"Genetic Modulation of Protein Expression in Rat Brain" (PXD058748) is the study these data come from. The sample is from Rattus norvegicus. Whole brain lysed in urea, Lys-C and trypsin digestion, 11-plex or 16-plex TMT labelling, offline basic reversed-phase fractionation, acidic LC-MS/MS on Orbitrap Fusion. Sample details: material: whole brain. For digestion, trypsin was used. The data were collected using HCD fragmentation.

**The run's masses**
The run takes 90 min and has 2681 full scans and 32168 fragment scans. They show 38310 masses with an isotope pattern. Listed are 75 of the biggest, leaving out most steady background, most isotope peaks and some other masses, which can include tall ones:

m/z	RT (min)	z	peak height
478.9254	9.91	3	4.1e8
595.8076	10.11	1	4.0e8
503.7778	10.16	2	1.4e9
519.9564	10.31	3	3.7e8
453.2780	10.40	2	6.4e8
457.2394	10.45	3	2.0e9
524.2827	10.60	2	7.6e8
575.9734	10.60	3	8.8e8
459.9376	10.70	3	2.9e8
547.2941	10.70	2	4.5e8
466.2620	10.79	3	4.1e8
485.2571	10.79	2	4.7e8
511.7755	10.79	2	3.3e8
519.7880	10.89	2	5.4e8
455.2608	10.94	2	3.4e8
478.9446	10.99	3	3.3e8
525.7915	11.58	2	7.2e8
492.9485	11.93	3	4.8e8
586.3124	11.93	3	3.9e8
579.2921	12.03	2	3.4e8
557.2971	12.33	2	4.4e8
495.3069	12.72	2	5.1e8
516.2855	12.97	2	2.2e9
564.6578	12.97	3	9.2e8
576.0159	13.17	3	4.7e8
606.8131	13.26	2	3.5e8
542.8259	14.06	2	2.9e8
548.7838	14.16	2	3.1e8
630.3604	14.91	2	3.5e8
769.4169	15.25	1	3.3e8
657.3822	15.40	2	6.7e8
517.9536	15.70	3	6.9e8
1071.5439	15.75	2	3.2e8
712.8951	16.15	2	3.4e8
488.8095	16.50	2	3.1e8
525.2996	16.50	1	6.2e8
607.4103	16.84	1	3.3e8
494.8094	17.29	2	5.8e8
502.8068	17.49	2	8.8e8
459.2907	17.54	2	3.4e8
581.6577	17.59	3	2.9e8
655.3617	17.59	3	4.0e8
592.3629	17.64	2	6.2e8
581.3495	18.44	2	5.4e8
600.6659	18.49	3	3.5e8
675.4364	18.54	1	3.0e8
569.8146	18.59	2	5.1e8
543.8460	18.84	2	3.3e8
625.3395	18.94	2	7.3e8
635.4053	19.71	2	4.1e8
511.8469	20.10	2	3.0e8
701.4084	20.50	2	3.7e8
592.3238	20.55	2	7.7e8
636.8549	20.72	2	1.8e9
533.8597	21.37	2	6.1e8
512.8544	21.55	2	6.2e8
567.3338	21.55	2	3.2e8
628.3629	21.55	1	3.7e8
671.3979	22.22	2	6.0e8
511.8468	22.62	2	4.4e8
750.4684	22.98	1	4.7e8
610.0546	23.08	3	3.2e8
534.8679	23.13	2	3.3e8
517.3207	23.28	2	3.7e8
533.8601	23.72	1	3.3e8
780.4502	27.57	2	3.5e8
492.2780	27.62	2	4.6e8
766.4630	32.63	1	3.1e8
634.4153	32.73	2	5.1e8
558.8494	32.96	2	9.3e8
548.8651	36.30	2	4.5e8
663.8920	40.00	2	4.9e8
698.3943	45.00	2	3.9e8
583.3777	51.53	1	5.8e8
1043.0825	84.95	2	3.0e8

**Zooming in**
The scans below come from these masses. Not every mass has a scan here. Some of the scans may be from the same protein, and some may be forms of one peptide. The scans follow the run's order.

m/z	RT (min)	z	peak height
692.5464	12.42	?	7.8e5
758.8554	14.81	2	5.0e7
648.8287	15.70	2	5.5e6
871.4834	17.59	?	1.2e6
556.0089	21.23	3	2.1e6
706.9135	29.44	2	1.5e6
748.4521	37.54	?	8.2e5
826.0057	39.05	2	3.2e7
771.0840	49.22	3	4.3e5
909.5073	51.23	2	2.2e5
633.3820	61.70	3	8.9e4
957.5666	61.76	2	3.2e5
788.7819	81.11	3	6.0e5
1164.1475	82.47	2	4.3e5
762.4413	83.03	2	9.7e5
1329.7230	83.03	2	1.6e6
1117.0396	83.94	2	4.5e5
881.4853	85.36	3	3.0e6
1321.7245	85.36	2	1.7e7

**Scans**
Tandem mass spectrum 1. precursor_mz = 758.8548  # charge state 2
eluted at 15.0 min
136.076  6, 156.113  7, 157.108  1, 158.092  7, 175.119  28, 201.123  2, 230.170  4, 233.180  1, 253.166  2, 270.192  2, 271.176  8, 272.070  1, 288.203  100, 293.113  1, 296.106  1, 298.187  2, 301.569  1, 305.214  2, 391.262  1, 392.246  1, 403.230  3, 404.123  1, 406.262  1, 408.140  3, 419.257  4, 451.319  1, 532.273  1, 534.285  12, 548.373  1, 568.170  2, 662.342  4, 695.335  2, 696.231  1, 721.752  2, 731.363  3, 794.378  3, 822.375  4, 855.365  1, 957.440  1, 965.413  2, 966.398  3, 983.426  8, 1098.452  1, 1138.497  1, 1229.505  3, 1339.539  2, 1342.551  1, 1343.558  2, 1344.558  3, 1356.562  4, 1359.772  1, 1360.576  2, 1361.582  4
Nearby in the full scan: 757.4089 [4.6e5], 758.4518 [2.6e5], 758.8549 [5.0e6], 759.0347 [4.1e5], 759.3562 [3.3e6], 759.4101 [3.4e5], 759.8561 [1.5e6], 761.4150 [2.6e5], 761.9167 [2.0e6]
Candidates:
- [TMTpro]-NDQC[Carbamidomethyl]YEDIR | confident, 99%
Source protein: Coronin-1B (Coro1b, O89046)
Matched peaks:
* 136.08 = imm Y
* 157.11 = y_1-H2O
* 158.09 = y_1-NH3
* 175.12 = y_1
* 270.19 = y_2-H2O
* 271.18 = y_2-NH3
* 288.20 = y_2
* 293.11 = internal-YE
* 305.21 = whole tag
* 391.26 = a_1
* 403.23 = y_3
* 404.12 = internal-DQC[Carbamidomethyl]
* 408.14 = internal-YED
* 419.26 = b_1
* 532.27 = y_4
* 534.29 = b_2
* 568.17 = internal-C[Carbamidomethyl]YED
* 662.34 = b_3
* 695.34 = y_5
* 794.38 = a_4
* 822.38 = b_4
* 855.37 = y_6
* 965.41 = y_7-H2O
* 966.40 = y_7-NH3
* 983.43 = y_7
* 1098.45 = y_8
* 1229.51 = b_7

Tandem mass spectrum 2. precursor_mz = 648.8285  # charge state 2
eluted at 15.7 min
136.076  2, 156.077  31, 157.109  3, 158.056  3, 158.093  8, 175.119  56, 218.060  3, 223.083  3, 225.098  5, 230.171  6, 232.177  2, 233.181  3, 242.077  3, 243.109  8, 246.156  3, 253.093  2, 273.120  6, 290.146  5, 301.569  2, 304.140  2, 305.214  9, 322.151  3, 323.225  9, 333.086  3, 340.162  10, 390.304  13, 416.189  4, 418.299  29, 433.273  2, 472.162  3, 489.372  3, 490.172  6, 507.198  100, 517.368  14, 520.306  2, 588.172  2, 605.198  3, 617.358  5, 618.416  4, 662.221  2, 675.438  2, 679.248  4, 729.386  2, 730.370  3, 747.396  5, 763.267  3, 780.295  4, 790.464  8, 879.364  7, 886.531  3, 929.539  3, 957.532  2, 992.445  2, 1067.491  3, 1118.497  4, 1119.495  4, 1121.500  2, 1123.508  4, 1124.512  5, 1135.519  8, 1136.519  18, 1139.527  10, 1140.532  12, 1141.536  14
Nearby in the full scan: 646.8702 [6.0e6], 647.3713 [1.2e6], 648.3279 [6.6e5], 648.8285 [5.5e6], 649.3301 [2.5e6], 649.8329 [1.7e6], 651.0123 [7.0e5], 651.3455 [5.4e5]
Candidates:
- [TMTpro]-LVTGDGC[Carbamidomethyl]DR | confident, 99%
Source protein: Laminin subunit beta-2 (Lamb2, P15800)
Matched peaks:
* 157.11 = y_1-H2O
* 158.09 = y_1-NH3
* 175.12 = y_1
* 218.06 = internal-GC[Carbamidomethyl]
* 273.12 = y_2-NH3
* 290.15 = y_2
* 305.21 = whole tag
* 333.09 = internal-DGC[Carbamidomethyl]
* 390.30 = a_1
* 418.30 = b_1
* 489.37 = a_2
* 490.17 = y_4-NH3
* 507.20 = y_4
* 517.37 = b_2
* 605.20 = y_5-NH3
* 618.42 = b_3
* 662.22 = y_6-NH3
* 675.44 = b_4
* 679.25 = y_6
* 763.27 = y_7-NH3
* 780.30 = y_7
* 790.46 = b_5
* 879.36 = y_8

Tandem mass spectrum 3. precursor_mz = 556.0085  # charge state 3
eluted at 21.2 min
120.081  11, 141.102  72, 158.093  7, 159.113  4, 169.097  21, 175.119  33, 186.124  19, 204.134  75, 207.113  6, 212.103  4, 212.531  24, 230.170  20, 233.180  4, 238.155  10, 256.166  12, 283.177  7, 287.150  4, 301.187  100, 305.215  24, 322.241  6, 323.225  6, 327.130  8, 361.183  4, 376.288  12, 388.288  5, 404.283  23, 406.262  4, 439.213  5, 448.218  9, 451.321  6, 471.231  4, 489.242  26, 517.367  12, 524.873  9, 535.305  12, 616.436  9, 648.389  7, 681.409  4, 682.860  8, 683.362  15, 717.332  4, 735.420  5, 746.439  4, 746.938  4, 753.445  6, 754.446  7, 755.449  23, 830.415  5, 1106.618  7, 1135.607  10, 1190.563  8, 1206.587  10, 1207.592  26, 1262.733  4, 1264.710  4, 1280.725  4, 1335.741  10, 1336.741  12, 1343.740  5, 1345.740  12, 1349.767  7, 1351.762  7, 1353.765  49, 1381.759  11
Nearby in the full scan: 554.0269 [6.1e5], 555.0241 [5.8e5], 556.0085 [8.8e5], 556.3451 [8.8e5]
Candidates:
- [TMTpro]-VLVK[TMTpro]EQGER | confident, 99%
Source protein: Coronin-1B (Coro1b, O89046)
Matched peaks:
* 158.09 = y_1-NH3
* 175.12 = y_1
* 305.22 = whole tag
* 361.18 = y_3
* 376.29 = a_1
* 404.28 = b_1
* 471.23 = y_4-H2O
* 489.24 = y_4
* 517.37 = b_2
* 524.87 = b_4²⁺
* 616.44 = b_3
* 1262.73 = y_8

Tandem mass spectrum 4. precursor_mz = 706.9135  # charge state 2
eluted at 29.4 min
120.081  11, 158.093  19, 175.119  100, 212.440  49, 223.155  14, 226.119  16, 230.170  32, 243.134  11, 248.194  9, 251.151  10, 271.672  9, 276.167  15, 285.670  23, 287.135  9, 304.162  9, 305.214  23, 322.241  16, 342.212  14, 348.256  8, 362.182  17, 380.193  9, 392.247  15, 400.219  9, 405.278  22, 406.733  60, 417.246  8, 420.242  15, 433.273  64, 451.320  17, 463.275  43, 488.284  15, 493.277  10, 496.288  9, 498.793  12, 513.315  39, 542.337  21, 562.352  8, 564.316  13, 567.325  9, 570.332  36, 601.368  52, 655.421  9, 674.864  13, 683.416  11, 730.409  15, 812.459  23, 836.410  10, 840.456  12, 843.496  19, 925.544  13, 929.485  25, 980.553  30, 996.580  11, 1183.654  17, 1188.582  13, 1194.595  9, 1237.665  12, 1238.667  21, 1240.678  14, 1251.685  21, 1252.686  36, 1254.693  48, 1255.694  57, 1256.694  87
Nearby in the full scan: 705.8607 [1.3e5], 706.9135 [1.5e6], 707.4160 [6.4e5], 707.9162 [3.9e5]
Candidates:
- [TMTpro]-QHIELALER | confident, 99%
Source protein: MICOS complex subunit Mic60 (Immt, Q3KR86)
Matched peaks:
* 158.09 = y_1-NH3
* 175.12 = y_1
* 223.16 = internal-HI-CO
* 243.13 = internal-IE
* 251.15 = internal-HI
* 287.14 = y_2-NH3
* 304.16 = y_2
* 305.21 = whole tag
* 362.18 = internal-HIE-H2O
* 380.19 = internal-HIE
* 400.22 = y_3-NH3
* 405.28 = a_1
* 406.73 = b_4²⁺
* 417.25 = y_3
* 433.27 = b_1
* 463.28 = b_5²⁺
* 488.28 = y_4
* 493.28 = internal-HIEL
* 498.79 = b_6²⁺
* 542.34 = a_2
* 570.33 = b_2
* 601.37 = y_5
* 655.42 = a_3
* 683.42 = b_3
* 730.41 = y_6
* 812.46 = b_4
* 843.50 = y_7
* 925.54 = b_5
* 980.55 = y_8
* 996.58 = b_6

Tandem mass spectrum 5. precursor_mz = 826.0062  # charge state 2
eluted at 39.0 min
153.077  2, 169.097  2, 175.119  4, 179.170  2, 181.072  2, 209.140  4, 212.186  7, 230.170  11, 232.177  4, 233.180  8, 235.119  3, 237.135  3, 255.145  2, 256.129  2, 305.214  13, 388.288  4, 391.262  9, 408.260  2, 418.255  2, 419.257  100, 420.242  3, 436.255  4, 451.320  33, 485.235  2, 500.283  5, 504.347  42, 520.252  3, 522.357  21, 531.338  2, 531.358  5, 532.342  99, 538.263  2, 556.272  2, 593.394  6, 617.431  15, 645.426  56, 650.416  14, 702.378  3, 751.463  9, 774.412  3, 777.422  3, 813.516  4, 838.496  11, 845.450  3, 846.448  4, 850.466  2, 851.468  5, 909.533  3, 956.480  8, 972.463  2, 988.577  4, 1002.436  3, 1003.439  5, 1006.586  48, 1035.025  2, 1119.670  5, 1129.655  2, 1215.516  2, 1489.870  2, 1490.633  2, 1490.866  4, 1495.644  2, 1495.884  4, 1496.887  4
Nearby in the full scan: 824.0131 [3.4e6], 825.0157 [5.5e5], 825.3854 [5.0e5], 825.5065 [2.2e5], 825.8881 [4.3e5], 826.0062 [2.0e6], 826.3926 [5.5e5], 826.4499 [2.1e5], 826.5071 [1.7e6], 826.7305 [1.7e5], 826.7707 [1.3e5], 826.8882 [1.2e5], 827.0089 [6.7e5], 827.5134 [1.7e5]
Candidates:
- [TMTpro]-NIIPASTGAAK[TMTpro] | confident, 99%
Source protein: Glyceraldehyde-3-phosphate dehydrogenase (Gapdh, P04797)
Matched peaks:
* 169.10 = internal-PA
* 256.13 = internal-PAS
* 305.21 = whole tag
* 391.26 = a_1
* 419.26 = b_1
* 451.32 = y_1
* 485.24 = internal-PASTGA
* 504.35 = a_2
* 522.36 = y_2
* 532.34 = b_2
* 593.39 = y_3
* 617.43 = a_3
* 645.43 = b_3
* 650.42 = y_4
* 751.46 = y_5
* 813.52 = b_5
* 838.50 = y_6
* 909.53 = y_7
* 988.58 = y_8-H2O
* 1006.59 = y_8
* 1119.67 = y_9
* 1129.66 = b_9

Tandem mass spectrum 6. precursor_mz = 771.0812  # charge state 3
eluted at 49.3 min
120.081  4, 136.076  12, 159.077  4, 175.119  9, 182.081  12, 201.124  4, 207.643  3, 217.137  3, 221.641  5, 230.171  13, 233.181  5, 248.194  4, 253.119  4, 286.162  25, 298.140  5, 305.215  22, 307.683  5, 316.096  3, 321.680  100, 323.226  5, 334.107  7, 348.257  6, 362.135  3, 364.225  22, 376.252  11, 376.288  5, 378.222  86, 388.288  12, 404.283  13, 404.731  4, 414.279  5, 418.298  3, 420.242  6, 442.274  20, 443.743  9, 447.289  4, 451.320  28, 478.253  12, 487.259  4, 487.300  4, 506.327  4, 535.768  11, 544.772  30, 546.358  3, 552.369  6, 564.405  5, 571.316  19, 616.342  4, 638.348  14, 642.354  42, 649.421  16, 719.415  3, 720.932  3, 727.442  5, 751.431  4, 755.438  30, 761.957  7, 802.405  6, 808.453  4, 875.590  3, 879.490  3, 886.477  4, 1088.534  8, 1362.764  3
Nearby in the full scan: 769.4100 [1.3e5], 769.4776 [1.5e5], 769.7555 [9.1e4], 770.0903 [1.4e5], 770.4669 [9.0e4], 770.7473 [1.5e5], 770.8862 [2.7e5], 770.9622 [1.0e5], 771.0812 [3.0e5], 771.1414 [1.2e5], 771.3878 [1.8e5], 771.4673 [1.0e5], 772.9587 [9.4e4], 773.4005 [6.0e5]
Candidates:
- [TMTpro]-AFDLGATGVM[Oxidation]TDYPTK[TMTpro] | fairly confident, 90%
Source protein: Lysophospholipase D GDPD1 (Gdpd1, Q0VGK4)
Matched peaks:
* 120.08 = imm F
* 136.08 = imm Y
* 305.22 = whole tag
* 348.26 = a_1
* 376.25 = b_1
* 451.32 = y_1
* 552.37 = y_2
* 638.35 = b_3
* 649.42 = y_3
* 751.43 = b_4
* 808.45 = b_5
* 879.49 = b_6

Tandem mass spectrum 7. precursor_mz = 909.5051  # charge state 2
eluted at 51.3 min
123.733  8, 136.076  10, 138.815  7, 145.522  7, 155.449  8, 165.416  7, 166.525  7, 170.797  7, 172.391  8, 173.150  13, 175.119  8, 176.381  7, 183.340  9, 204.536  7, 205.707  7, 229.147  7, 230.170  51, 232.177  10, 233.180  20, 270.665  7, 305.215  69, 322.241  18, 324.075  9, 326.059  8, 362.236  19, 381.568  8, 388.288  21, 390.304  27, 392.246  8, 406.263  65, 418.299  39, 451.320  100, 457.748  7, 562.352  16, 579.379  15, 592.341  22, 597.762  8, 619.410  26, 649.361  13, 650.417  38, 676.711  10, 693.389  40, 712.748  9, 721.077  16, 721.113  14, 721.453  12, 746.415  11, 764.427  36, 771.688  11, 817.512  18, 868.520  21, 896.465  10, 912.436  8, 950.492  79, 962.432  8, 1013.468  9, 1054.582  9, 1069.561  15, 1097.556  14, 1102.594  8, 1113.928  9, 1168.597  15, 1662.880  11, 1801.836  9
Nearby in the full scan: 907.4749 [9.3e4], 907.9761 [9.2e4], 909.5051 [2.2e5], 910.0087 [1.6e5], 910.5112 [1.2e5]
Candidates:
- [TMTpro]-TWTAADFAAQK[TMTpro] | confident, 99%
Source protein: A1h (RT1-A1h, Q9QYQ3)
Matched peaks:
* 305.22 = whole tag
* 406.26 = b_1
* 451.32 = y_1
* 562.35 = y_2-NH3
* 579.38 = y_2
* 592.34 = b_2
* 650.42 = y_3
* 693.39 = b_3
* 721.45 = y_4
* 746.42 = b_4-H2O
* 764.43 = b_4
* 868.52 = y_5
* 950.49 = b_6
* 1054.58 = y_7
* 1069.56 = a_7
* 1097.56 = b_7
* 1168.60 = b_8

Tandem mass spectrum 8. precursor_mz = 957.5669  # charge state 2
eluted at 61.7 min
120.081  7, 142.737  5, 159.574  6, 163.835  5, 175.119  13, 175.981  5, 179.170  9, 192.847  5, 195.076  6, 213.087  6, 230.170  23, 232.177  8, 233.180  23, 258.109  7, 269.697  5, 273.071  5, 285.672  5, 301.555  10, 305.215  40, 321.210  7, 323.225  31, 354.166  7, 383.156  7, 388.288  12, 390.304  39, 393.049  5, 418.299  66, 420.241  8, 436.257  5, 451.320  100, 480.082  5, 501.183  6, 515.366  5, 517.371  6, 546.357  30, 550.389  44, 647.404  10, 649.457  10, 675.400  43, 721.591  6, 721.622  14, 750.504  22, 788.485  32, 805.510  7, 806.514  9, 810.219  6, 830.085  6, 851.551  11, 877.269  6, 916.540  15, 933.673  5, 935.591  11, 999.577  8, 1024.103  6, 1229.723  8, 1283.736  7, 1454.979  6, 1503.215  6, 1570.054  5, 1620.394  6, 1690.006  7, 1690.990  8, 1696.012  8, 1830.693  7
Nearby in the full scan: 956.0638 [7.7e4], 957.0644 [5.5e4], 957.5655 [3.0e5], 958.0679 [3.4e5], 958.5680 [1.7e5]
Candidates:
- [TMTpro]-IQELQM[Oxidation]TTVVK[TMTpro] | confident, 99%
Source protein: Threonine synthase-like 2 (Thnsl2, Q5M7T9)
Matched peaks:
* 258.11 = internal-QE
* 305.22 = whole tag
* 390.30 = a_1
* 418.30 = b_1
* 451.32 = y_1
* 546.36 = b_2
* 550.39 = y_2
* 647.40 = a_3
* 649.46 = y_3
* 675.40 = b_3
* 750.50 = y_4
* 788.49 = b_4
* 851.55 = y_5
* 916.54 = b_5
* 999.58 = b_6-CH4SO

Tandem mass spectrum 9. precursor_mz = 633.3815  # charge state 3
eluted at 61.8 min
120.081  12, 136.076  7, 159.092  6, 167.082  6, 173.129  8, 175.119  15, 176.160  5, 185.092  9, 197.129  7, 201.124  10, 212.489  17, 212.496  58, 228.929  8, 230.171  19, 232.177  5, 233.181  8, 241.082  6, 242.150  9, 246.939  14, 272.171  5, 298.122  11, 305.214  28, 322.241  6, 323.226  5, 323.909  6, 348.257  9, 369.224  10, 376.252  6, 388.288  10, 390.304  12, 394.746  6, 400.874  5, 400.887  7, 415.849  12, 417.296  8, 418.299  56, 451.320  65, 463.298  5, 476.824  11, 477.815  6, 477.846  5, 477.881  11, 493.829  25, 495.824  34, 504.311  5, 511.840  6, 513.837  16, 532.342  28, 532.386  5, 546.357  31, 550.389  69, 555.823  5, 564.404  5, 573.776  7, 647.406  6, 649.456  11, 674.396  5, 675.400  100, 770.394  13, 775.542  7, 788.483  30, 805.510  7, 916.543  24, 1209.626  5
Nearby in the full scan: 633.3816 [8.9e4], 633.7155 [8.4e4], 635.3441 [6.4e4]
Against scan 8, the neutral mass is about 16.00 Da lighter. The peaks in common include that scan's b_1, b_2, b_3, b_4, b_5, y_1, y_2 and y_3.
Candidates:
- [TMTpro]-IQELQMTTVVK[TMTpro] | confident, 99%
Source protein: Threonine synthase-like 2 (Thnsl2, Q5M7T9)
Matched peaks:
* 173.13 = internal-TV-CO
* 201.12 = internal-TV
* 242.15 = internal-LQ
* 305.21 = whole tag
* 390.30 = a_1
* 418.30 = b_1
* 451.32 = y_1
* 546.36 = b_2
* 550.39 = y_2
* 647.41 = a_3
* 649.46 = y_3
* 675.40 = b_3
* 788.48 = b_4
* 916.54 = b_5

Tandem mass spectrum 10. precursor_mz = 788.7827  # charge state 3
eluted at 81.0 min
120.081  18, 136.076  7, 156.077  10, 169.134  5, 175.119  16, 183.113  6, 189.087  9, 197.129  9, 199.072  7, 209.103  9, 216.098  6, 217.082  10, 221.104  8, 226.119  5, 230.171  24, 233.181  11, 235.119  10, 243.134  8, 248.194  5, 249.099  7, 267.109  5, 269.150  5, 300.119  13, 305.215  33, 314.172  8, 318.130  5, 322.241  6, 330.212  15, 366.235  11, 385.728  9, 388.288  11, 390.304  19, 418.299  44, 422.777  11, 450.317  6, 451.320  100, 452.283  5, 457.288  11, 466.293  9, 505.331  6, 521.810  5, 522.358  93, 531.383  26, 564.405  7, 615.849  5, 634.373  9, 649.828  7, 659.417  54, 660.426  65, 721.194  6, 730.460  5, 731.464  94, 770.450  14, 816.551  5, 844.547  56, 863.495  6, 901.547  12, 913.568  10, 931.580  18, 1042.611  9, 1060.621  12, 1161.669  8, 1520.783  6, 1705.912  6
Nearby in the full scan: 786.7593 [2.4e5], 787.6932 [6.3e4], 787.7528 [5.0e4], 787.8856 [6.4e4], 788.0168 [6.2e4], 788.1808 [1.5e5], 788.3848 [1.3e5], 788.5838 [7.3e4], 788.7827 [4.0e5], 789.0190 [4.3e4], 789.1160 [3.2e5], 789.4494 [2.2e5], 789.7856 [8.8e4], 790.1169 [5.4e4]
Candidates:
- [TMTpro]-LLEAISETSSQLEHAK[TMTpro] | confident, 99%
Source protein: A-kinase anchoring protein 9 (Akap9, A0A0G2K548)
Matched peaks:
* 189.09 = internal-TS
* 199.07 = internal-SE-H2O
* 209.10 = internal-HA
* 216.10 = internal-SQ
* 217.08 = internal-SE
* 243.13 = internal-LE
* 249.10 = internal-EH-H2O
* 267.11 = internal-EH
* 300.12 = internal-SET-H2O
* 305.22 = whole tag
* 314.17 = internal-LEA
* 318.13 = internal-SET
* 330.21 = y_3²⁺
* 385.73 = y_4-H2O²⁺
* 390.30 = a_1
* 418.30 = b_1
* 451.32 = y_1
* 505.33 = y_2-NH3
* 522.36 = y_2
* 531.38 = b_2
* 659.42 = y_3
* 660.43 = b_3
* 731.46 = b_4
* 770.45 = y_4-H2O
* 816.55 = a_5
* 844.55 = b_5
* 901.55 = y_5
* 913.57 = b_6-H2O
* 931.58 = b_6
* 1042.61 = b_7-H2O
* 1060.62 = b_7
* 1161.67 = b_8
* 1520.78 = y_11
* 1705.91 = b_13

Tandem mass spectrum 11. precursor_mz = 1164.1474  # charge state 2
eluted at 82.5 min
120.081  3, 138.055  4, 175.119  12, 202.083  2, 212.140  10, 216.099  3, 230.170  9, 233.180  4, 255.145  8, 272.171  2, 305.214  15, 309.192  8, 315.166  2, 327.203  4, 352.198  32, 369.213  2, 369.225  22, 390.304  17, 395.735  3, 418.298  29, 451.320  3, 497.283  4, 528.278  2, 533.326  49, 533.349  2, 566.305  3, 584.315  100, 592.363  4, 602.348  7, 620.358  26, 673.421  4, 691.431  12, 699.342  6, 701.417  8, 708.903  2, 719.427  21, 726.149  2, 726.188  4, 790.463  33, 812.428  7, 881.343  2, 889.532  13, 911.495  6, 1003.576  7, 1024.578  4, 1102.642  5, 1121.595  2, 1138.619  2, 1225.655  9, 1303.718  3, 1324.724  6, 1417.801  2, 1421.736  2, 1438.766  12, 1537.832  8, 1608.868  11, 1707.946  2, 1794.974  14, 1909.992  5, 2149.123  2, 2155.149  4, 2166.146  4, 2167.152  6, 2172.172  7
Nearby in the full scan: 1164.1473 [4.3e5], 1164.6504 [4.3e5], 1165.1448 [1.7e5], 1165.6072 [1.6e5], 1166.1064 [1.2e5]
Candidates:
- [TMTpro]-IDSVAVNVSNLVLDSQPPR | confident, 99%
Source protein: ubiquitinyl hydrolase 1 (Otud6b, A0A1W2Q6D9)
Matched peaks:
* 175.12 = y_1
* 202.08 = internal-SN
* 216.10 = internal-SQ
* 255.15 = y_2-NH3
* 272.17 = y_2
* 305.21 = whole tag
* 315.17 = internal-SNL
* 327.20 = internal-NLV
* 352.20 = y_3-NH3
* 369.23 = y_3
* 390.30 = a_1
* 418.30 = b_1
* 497.28 = y_4
* 533.33 = b_2
* 566.31 = y_5-H2O
* 584.32 = y_5
* 592.36 = a_3
* 602.35 = b_3-H2O
* 620.36 = b_3
* 691.43 = a_4
* 699.34 = y_6
* 701.42 = b_4-H2O
* 719.43 = b_4
* 790.46 = b_5
* 812.43 = y_7
* 889.53 = b_6
* 911.50 = y_8
* 1003.58 = b_7
* 1024.58 = y_9
* 1102.64 = b_8
* 1121.60 = y_10-NH3
* 1138.62 = y_10
* 1225.66 = y_11
* 1303.72 = b_10
* 1324.72 = y_12
* 1421.74 = y_13-NH3
* 1438.77 = y_13
* 1537.83 = y_14
* 1608.87 = y_15
* 1707.95 = y_16
* 1794.97 = y_17
* 1909.99 = y_18

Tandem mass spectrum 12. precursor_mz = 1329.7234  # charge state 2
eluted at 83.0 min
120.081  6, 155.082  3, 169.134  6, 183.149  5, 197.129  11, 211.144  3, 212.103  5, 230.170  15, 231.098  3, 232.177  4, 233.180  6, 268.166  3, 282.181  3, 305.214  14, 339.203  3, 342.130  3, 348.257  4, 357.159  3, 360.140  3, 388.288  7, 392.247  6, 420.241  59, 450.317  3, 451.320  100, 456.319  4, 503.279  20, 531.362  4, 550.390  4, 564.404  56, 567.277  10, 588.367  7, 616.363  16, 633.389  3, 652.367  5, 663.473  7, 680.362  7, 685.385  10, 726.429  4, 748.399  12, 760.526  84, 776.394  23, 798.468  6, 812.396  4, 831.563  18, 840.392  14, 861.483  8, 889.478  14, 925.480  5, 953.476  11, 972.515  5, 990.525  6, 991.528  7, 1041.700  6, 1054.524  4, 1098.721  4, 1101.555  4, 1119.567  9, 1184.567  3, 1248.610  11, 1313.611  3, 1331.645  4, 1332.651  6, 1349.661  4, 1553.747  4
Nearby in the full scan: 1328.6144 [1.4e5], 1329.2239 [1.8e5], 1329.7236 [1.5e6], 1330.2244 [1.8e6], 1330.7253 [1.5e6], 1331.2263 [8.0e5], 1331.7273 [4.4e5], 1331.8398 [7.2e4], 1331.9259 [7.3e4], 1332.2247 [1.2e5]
Candidates:
- [TMTpro]-DM[Oxidation]LC[Carbamidomethyl]ITEETFGPLAPVIK[TMTpro] | confident, 99%
Source protein: Succinate-semialdehyde dehydrogenase, mitochondrial (Aldh5a1, A0ABK0LYL6)
Matched peaks:
* 120.08 = imm F
* 155.08 = internal-GP
* 169.13 = internal-PV-CO
* 183.15 = internal-PL-CO
* 197.13 = internal-PV
* 211.14 = internal-PL
* 231.10 = internal-TE
* 268.17 = internal-GPL
* 282.18 = internal-PLA
* 305.21 = whole tag
* 339.20 = internal-GPLA
* 342.13 = internal-TEE-H2O
* 360.14 = internal-TEE
* 392.25 = a_1
* 420.24 = b_1
* 451.32 = y_1
* 503.28 = b_2-CH4SO
* 564.40 = y_2
* 567.28 = b_2
* 616.36 = b_3-CH4SO
* 652.37 = a_3
* 663.47 = y_3
* 680.36 = b_3
* 760.53 = y_4
* 776.39 = b_4-CH4SO
* 812.40 = a_4
* 831.56 = y_5
* 840.39 = b_4
* 889.48 = b_5-CH4SO
* 925.48 = a_5
* 953.48 = b_5
* 990.53 = b_6-CH4SO
* 991.53 = b_6-CH4SO isotope
* 1041.70 = y_7
* 1054.52 = b_6
* 1098.72 = y_8
* 1119.57 = b_7-CH4SO
* 1248.61 = b_8-CH4SO
* 1349.66 = b_9-CH4SO
* 1553.75 = b_11-CH4SO

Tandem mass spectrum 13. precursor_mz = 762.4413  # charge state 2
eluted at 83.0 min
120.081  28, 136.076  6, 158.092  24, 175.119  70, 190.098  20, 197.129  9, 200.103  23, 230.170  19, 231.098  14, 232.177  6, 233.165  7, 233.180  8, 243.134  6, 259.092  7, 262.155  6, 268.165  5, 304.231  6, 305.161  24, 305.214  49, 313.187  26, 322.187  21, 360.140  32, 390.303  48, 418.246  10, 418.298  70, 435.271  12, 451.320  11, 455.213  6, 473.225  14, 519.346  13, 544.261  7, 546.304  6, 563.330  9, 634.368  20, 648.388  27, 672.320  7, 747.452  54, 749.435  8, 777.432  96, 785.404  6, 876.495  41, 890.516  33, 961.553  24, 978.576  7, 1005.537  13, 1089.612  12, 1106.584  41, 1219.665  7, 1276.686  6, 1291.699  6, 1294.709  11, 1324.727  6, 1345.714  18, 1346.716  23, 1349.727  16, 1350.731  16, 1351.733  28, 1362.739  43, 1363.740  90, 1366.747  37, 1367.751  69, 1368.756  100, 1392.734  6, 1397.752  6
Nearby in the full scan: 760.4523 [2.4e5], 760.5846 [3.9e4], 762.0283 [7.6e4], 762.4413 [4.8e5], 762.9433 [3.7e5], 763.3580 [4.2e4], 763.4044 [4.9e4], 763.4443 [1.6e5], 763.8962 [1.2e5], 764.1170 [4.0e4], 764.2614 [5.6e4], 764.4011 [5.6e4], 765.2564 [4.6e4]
Candidates:
- [TMTpro]-ITEEIAQIFR | confident, 99%
Source protein: RCG49295, isoform CRA_m (rCG_49295, A6J396)
Matched peaks:
* 120.08 = imm F
* 158.09 = y_1-NH3
* 175.12 = y_1
* 200.10 = internal-AQ
* 231.10 = internal-TE
* 243.13 = internal-EI
* 259.09 = internal-EE
* 305.16 = y_2-NH3
* 305.21 = whole tag
* 313.19 = internal-IAQ
* 322.19 = y_2
* 360.14 = internal-TEE
* 390.30 = a_1
* 418.25 = y_3-NH3
* 418.30 = b_1
* 435.27 = y_3
* 473.23 = internal-TEEI
* 519.35 = b_2
* 546.30 = y_4-NH3
* 563.33 = y_4
* 634.37 = y_5
* 648.39 = b_3
* 747.45 = y_6
* 749.44 = a_4
* 777.43 = b_4
* 876.50 = y_7
* 890.52 = b_5
* 961.55 = b_6
* 1005.54 = y_8
* 1089.61 = b_7
* 1106.58 = y_9

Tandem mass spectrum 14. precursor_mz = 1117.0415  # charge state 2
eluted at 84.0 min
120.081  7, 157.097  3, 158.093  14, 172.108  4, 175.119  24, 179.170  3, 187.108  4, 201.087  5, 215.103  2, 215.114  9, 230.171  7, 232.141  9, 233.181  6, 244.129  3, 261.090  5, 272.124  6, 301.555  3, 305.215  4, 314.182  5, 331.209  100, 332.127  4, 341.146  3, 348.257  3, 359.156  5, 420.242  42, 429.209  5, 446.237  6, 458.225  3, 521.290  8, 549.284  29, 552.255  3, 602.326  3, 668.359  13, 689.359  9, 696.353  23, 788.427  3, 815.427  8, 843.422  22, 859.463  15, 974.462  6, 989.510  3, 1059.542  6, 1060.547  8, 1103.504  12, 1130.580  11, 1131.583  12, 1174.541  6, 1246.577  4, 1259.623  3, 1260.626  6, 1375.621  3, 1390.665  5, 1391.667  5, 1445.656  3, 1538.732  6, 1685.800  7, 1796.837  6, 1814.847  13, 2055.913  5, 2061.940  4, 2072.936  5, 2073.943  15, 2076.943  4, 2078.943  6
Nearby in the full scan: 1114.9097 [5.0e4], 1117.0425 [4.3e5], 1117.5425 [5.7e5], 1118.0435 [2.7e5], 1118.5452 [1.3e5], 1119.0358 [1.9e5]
Candidates:
- [TMTpro]-DEFFMEAAEAVSGVDVGR | confident, 99%
Source protein: Cadherin-15 (Cdh15, Q75NI5)
Matched peaks:
* 120.08 = imm F
* 157.10 = internal-GV
* 158.09 = y_1-NH3
* 175.12 = y_1
* 187.11 = internal-VS
* 201.09 = internal-EA
* 215.10 = internal-VD
* 215.11 = y_2-NH3
* 232.14 = y_2
* 244.13 = internal-VSG
* 261.09 = internal-ME
* 272.12 = internal-EAA
* 305.22 = whole tag
* 314.18 = y_3-NH3
* 331.21 = y_3
* 332.13 = internal-MEA
* 359.16 = internal-SGVD
* 420.24 = b_1
* 429.21 = y_4-NH3
* 446.24 = y_4
* 521.29 = a_2
* 549.28 = b_2
* 602.33 = y_6
* 668.36 = a_3
* 689.36 = y_7
* 696.35 = b_3
* 788.43 = y_8
* 815.43 = a_4
* 843.42 = b_4
* 859.46 = y_9
* 974.46 = b_5
* 1059.54 = y_11
* 1103.50 = b_6
* 1130.58 = y_12
* 1131.58 = y_12 isotope
* 1174.54 = b_7
* 1259.62 = y_13
* 1390.67 = y_14
* 1391.67 = y_14 isotope
* 1445.66 = b_10

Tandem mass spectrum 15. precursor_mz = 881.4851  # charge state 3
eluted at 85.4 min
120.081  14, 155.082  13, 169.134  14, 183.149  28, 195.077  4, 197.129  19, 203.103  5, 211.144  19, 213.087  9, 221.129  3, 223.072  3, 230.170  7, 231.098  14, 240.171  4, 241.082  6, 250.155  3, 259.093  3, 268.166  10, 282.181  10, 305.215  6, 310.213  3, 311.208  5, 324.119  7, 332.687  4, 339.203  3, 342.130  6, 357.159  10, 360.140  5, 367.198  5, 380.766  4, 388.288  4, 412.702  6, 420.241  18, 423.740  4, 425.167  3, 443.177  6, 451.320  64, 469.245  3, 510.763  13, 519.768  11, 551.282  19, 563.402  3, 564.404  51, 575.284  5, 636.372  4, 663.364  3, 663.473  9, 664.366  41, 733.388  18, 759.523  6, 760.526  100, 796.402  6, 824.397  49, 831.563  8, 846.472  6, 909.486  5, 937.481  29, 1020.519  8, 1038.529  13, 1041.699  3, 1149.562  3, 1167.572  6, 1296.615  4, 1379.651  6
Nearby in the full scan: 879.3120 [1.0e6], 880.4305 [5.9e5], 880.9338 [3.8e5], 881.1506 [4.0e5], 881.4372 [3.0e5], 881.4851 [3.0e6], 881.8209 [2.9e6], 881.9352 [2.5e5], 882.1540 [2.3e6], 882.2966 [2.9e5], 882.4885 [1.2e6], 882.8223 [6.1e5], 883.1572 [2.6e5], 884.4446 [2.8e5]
Compared with scan 12, this peptide measures about 16.00 Da lighter. Recurring here: scan 12's b_1, y_1, y_2, y_3, y_4, y_5 and y_7. Shifted by that mass: scan 12's b_2 to 551.28, b_3 to 664.37, b_4 to 824.40, b_5 to 937.48, b_6 to 1038.53.
Candidates:
- [TMTpro]-DMLC[Carbamidomethyl]ITEETFGPLAPVIK[TMTpro] | confident, 99%
Source protein: Succinate-semialdehyde dehydrogenase, mitochondrial (Aldh5a1, A0ABK0LYL6)
Matched peaks:
* 120.08 = imm F
* 155.08 = internal-GP
* 169.13 = internal-PV-CO
* 183.15 = internal-PL-CO
* 197.13 = internal-PV
* 203.10 = internal-TE-CO
* 211.14 = internal-PL
* 213.09 = internal-TE-H2O
* 231.10 = internal-TE
* 241.08 = internal-EE-H2O
* 259.09 = internal-EE
* 268.17 = internal-GPL
* 282.18 = internal-PLA
* 305.22 = whole tag
* 310.21 = internal-PVI
* 339.20 = internal-GPLA
* 342.13 = internal-TEE-H2O
* 360.14 = internal-TEE
* 380.77 = y_4²⁺
* 420.24 = b_1
* 451.32 = y_1
* 551.28 = b_2
* 564.40 = y_2
* 636.37 = a_3
* 663.47 = y_3
* 664.37 = b_3
* 760.53 = y_4
* 796.40 = a_4
* 824.40 = b_4
* 831.56 = y_5
* 909.49 = a_5
* 937.48 = b_5
* 1020.52 = b_6-H2O
* 1038.53 = b_6
* 1041.70 = y_7
* 1149.56 = b_7-H2O
* 1167.57 = b_7
* 1296.62 = b_8
* 1379.65 = b_9-H2O

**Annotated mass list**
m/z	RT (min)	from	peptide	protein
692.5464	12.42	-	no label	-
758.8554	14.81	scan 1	[TMTpro]-NDQC[Carbamidomethyl]YEDIR	Coro1b
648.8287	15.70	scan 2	[TMTpro]-LVTGDGC[Carbamidomethyl]DR	Lamb2
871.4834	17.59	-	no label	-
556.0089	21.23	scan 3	[TMTpro]-VLVK[TMTpro]EQGER	Coro1b
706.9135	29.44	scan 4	[TMTpro]-QHIELALER	Immt
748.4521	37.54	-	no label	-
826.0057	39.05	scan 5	[TMTpro]-NIIPASTGAAK[TMTpro]	Gapdh
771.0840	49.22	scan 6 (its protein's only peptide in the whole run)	[TMTpro]-AFDLGATGVM[Oxidation]TDYPTK[TMTpro]	Gdpd1 (rests on one peptide)
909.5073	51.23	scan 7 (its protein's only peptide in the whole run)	[TMTpro]-TWTAADFAAQK[TMTpro]	RT1-A1h (rests on one peptide)
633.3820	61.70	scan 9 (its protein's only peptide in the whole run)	[TMTpro]-IQELQMTTVVK[TMTpro]	Thnsl2 (rests on one peptide)
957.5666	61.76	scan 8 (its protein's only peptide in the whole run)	[TMTpro]-IQELQM[Oxidation]TTVVK[TMTpro]	Thnsl2 (rests on one peptide)
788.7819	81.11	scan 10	[TMTpro]-LLEAISETSSQLEHAK[TMTpro]	Akap9
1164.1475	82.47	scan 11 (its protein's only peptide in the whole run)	[TMTpro]-IDSVAVNVSNLVLDSQPPR	Otud6b (rests on one peptide)
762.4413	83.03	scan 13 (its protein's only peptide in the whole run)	[TMTpro]-ITEEIAQIFR	RCG49295, isoform CRA_m (A6J396) (rests on one peptide)
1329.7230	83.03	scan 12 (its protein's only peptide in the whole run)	[TMTpro]-DM[Oxidation]LC[Carbamidomethyl]ITEETFGPLAPVIK[TMTpro]	Aldh5a1 (rests on one peptide)
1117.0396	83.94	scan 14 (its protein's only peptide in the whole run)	[TMTpro]-DEFFMEAAEAVSGVDVGR	Cdh15 (rests on one peptide)
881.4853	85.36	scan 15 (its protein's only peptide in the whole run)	[TMTpro]-DMLC[Carbamidomethyl]ITEETFGPLAPVIK[TMTpro]	Aldh5a1 (rests on one peptide)
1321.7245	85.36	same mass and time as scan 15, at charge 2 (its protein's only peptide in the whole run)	[TMTpro]-DMLC[Carbamidomethyl]ITEETFGPLAPVIK[TMTpro]	Aldh5a1 (rests on one peptide)

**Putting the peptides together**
- Scans 1 and 3: 2 peptides of Coronin-1B (Coro1b, O89046). These scans cover residues 22-30 and 460-468 of its 484 residues.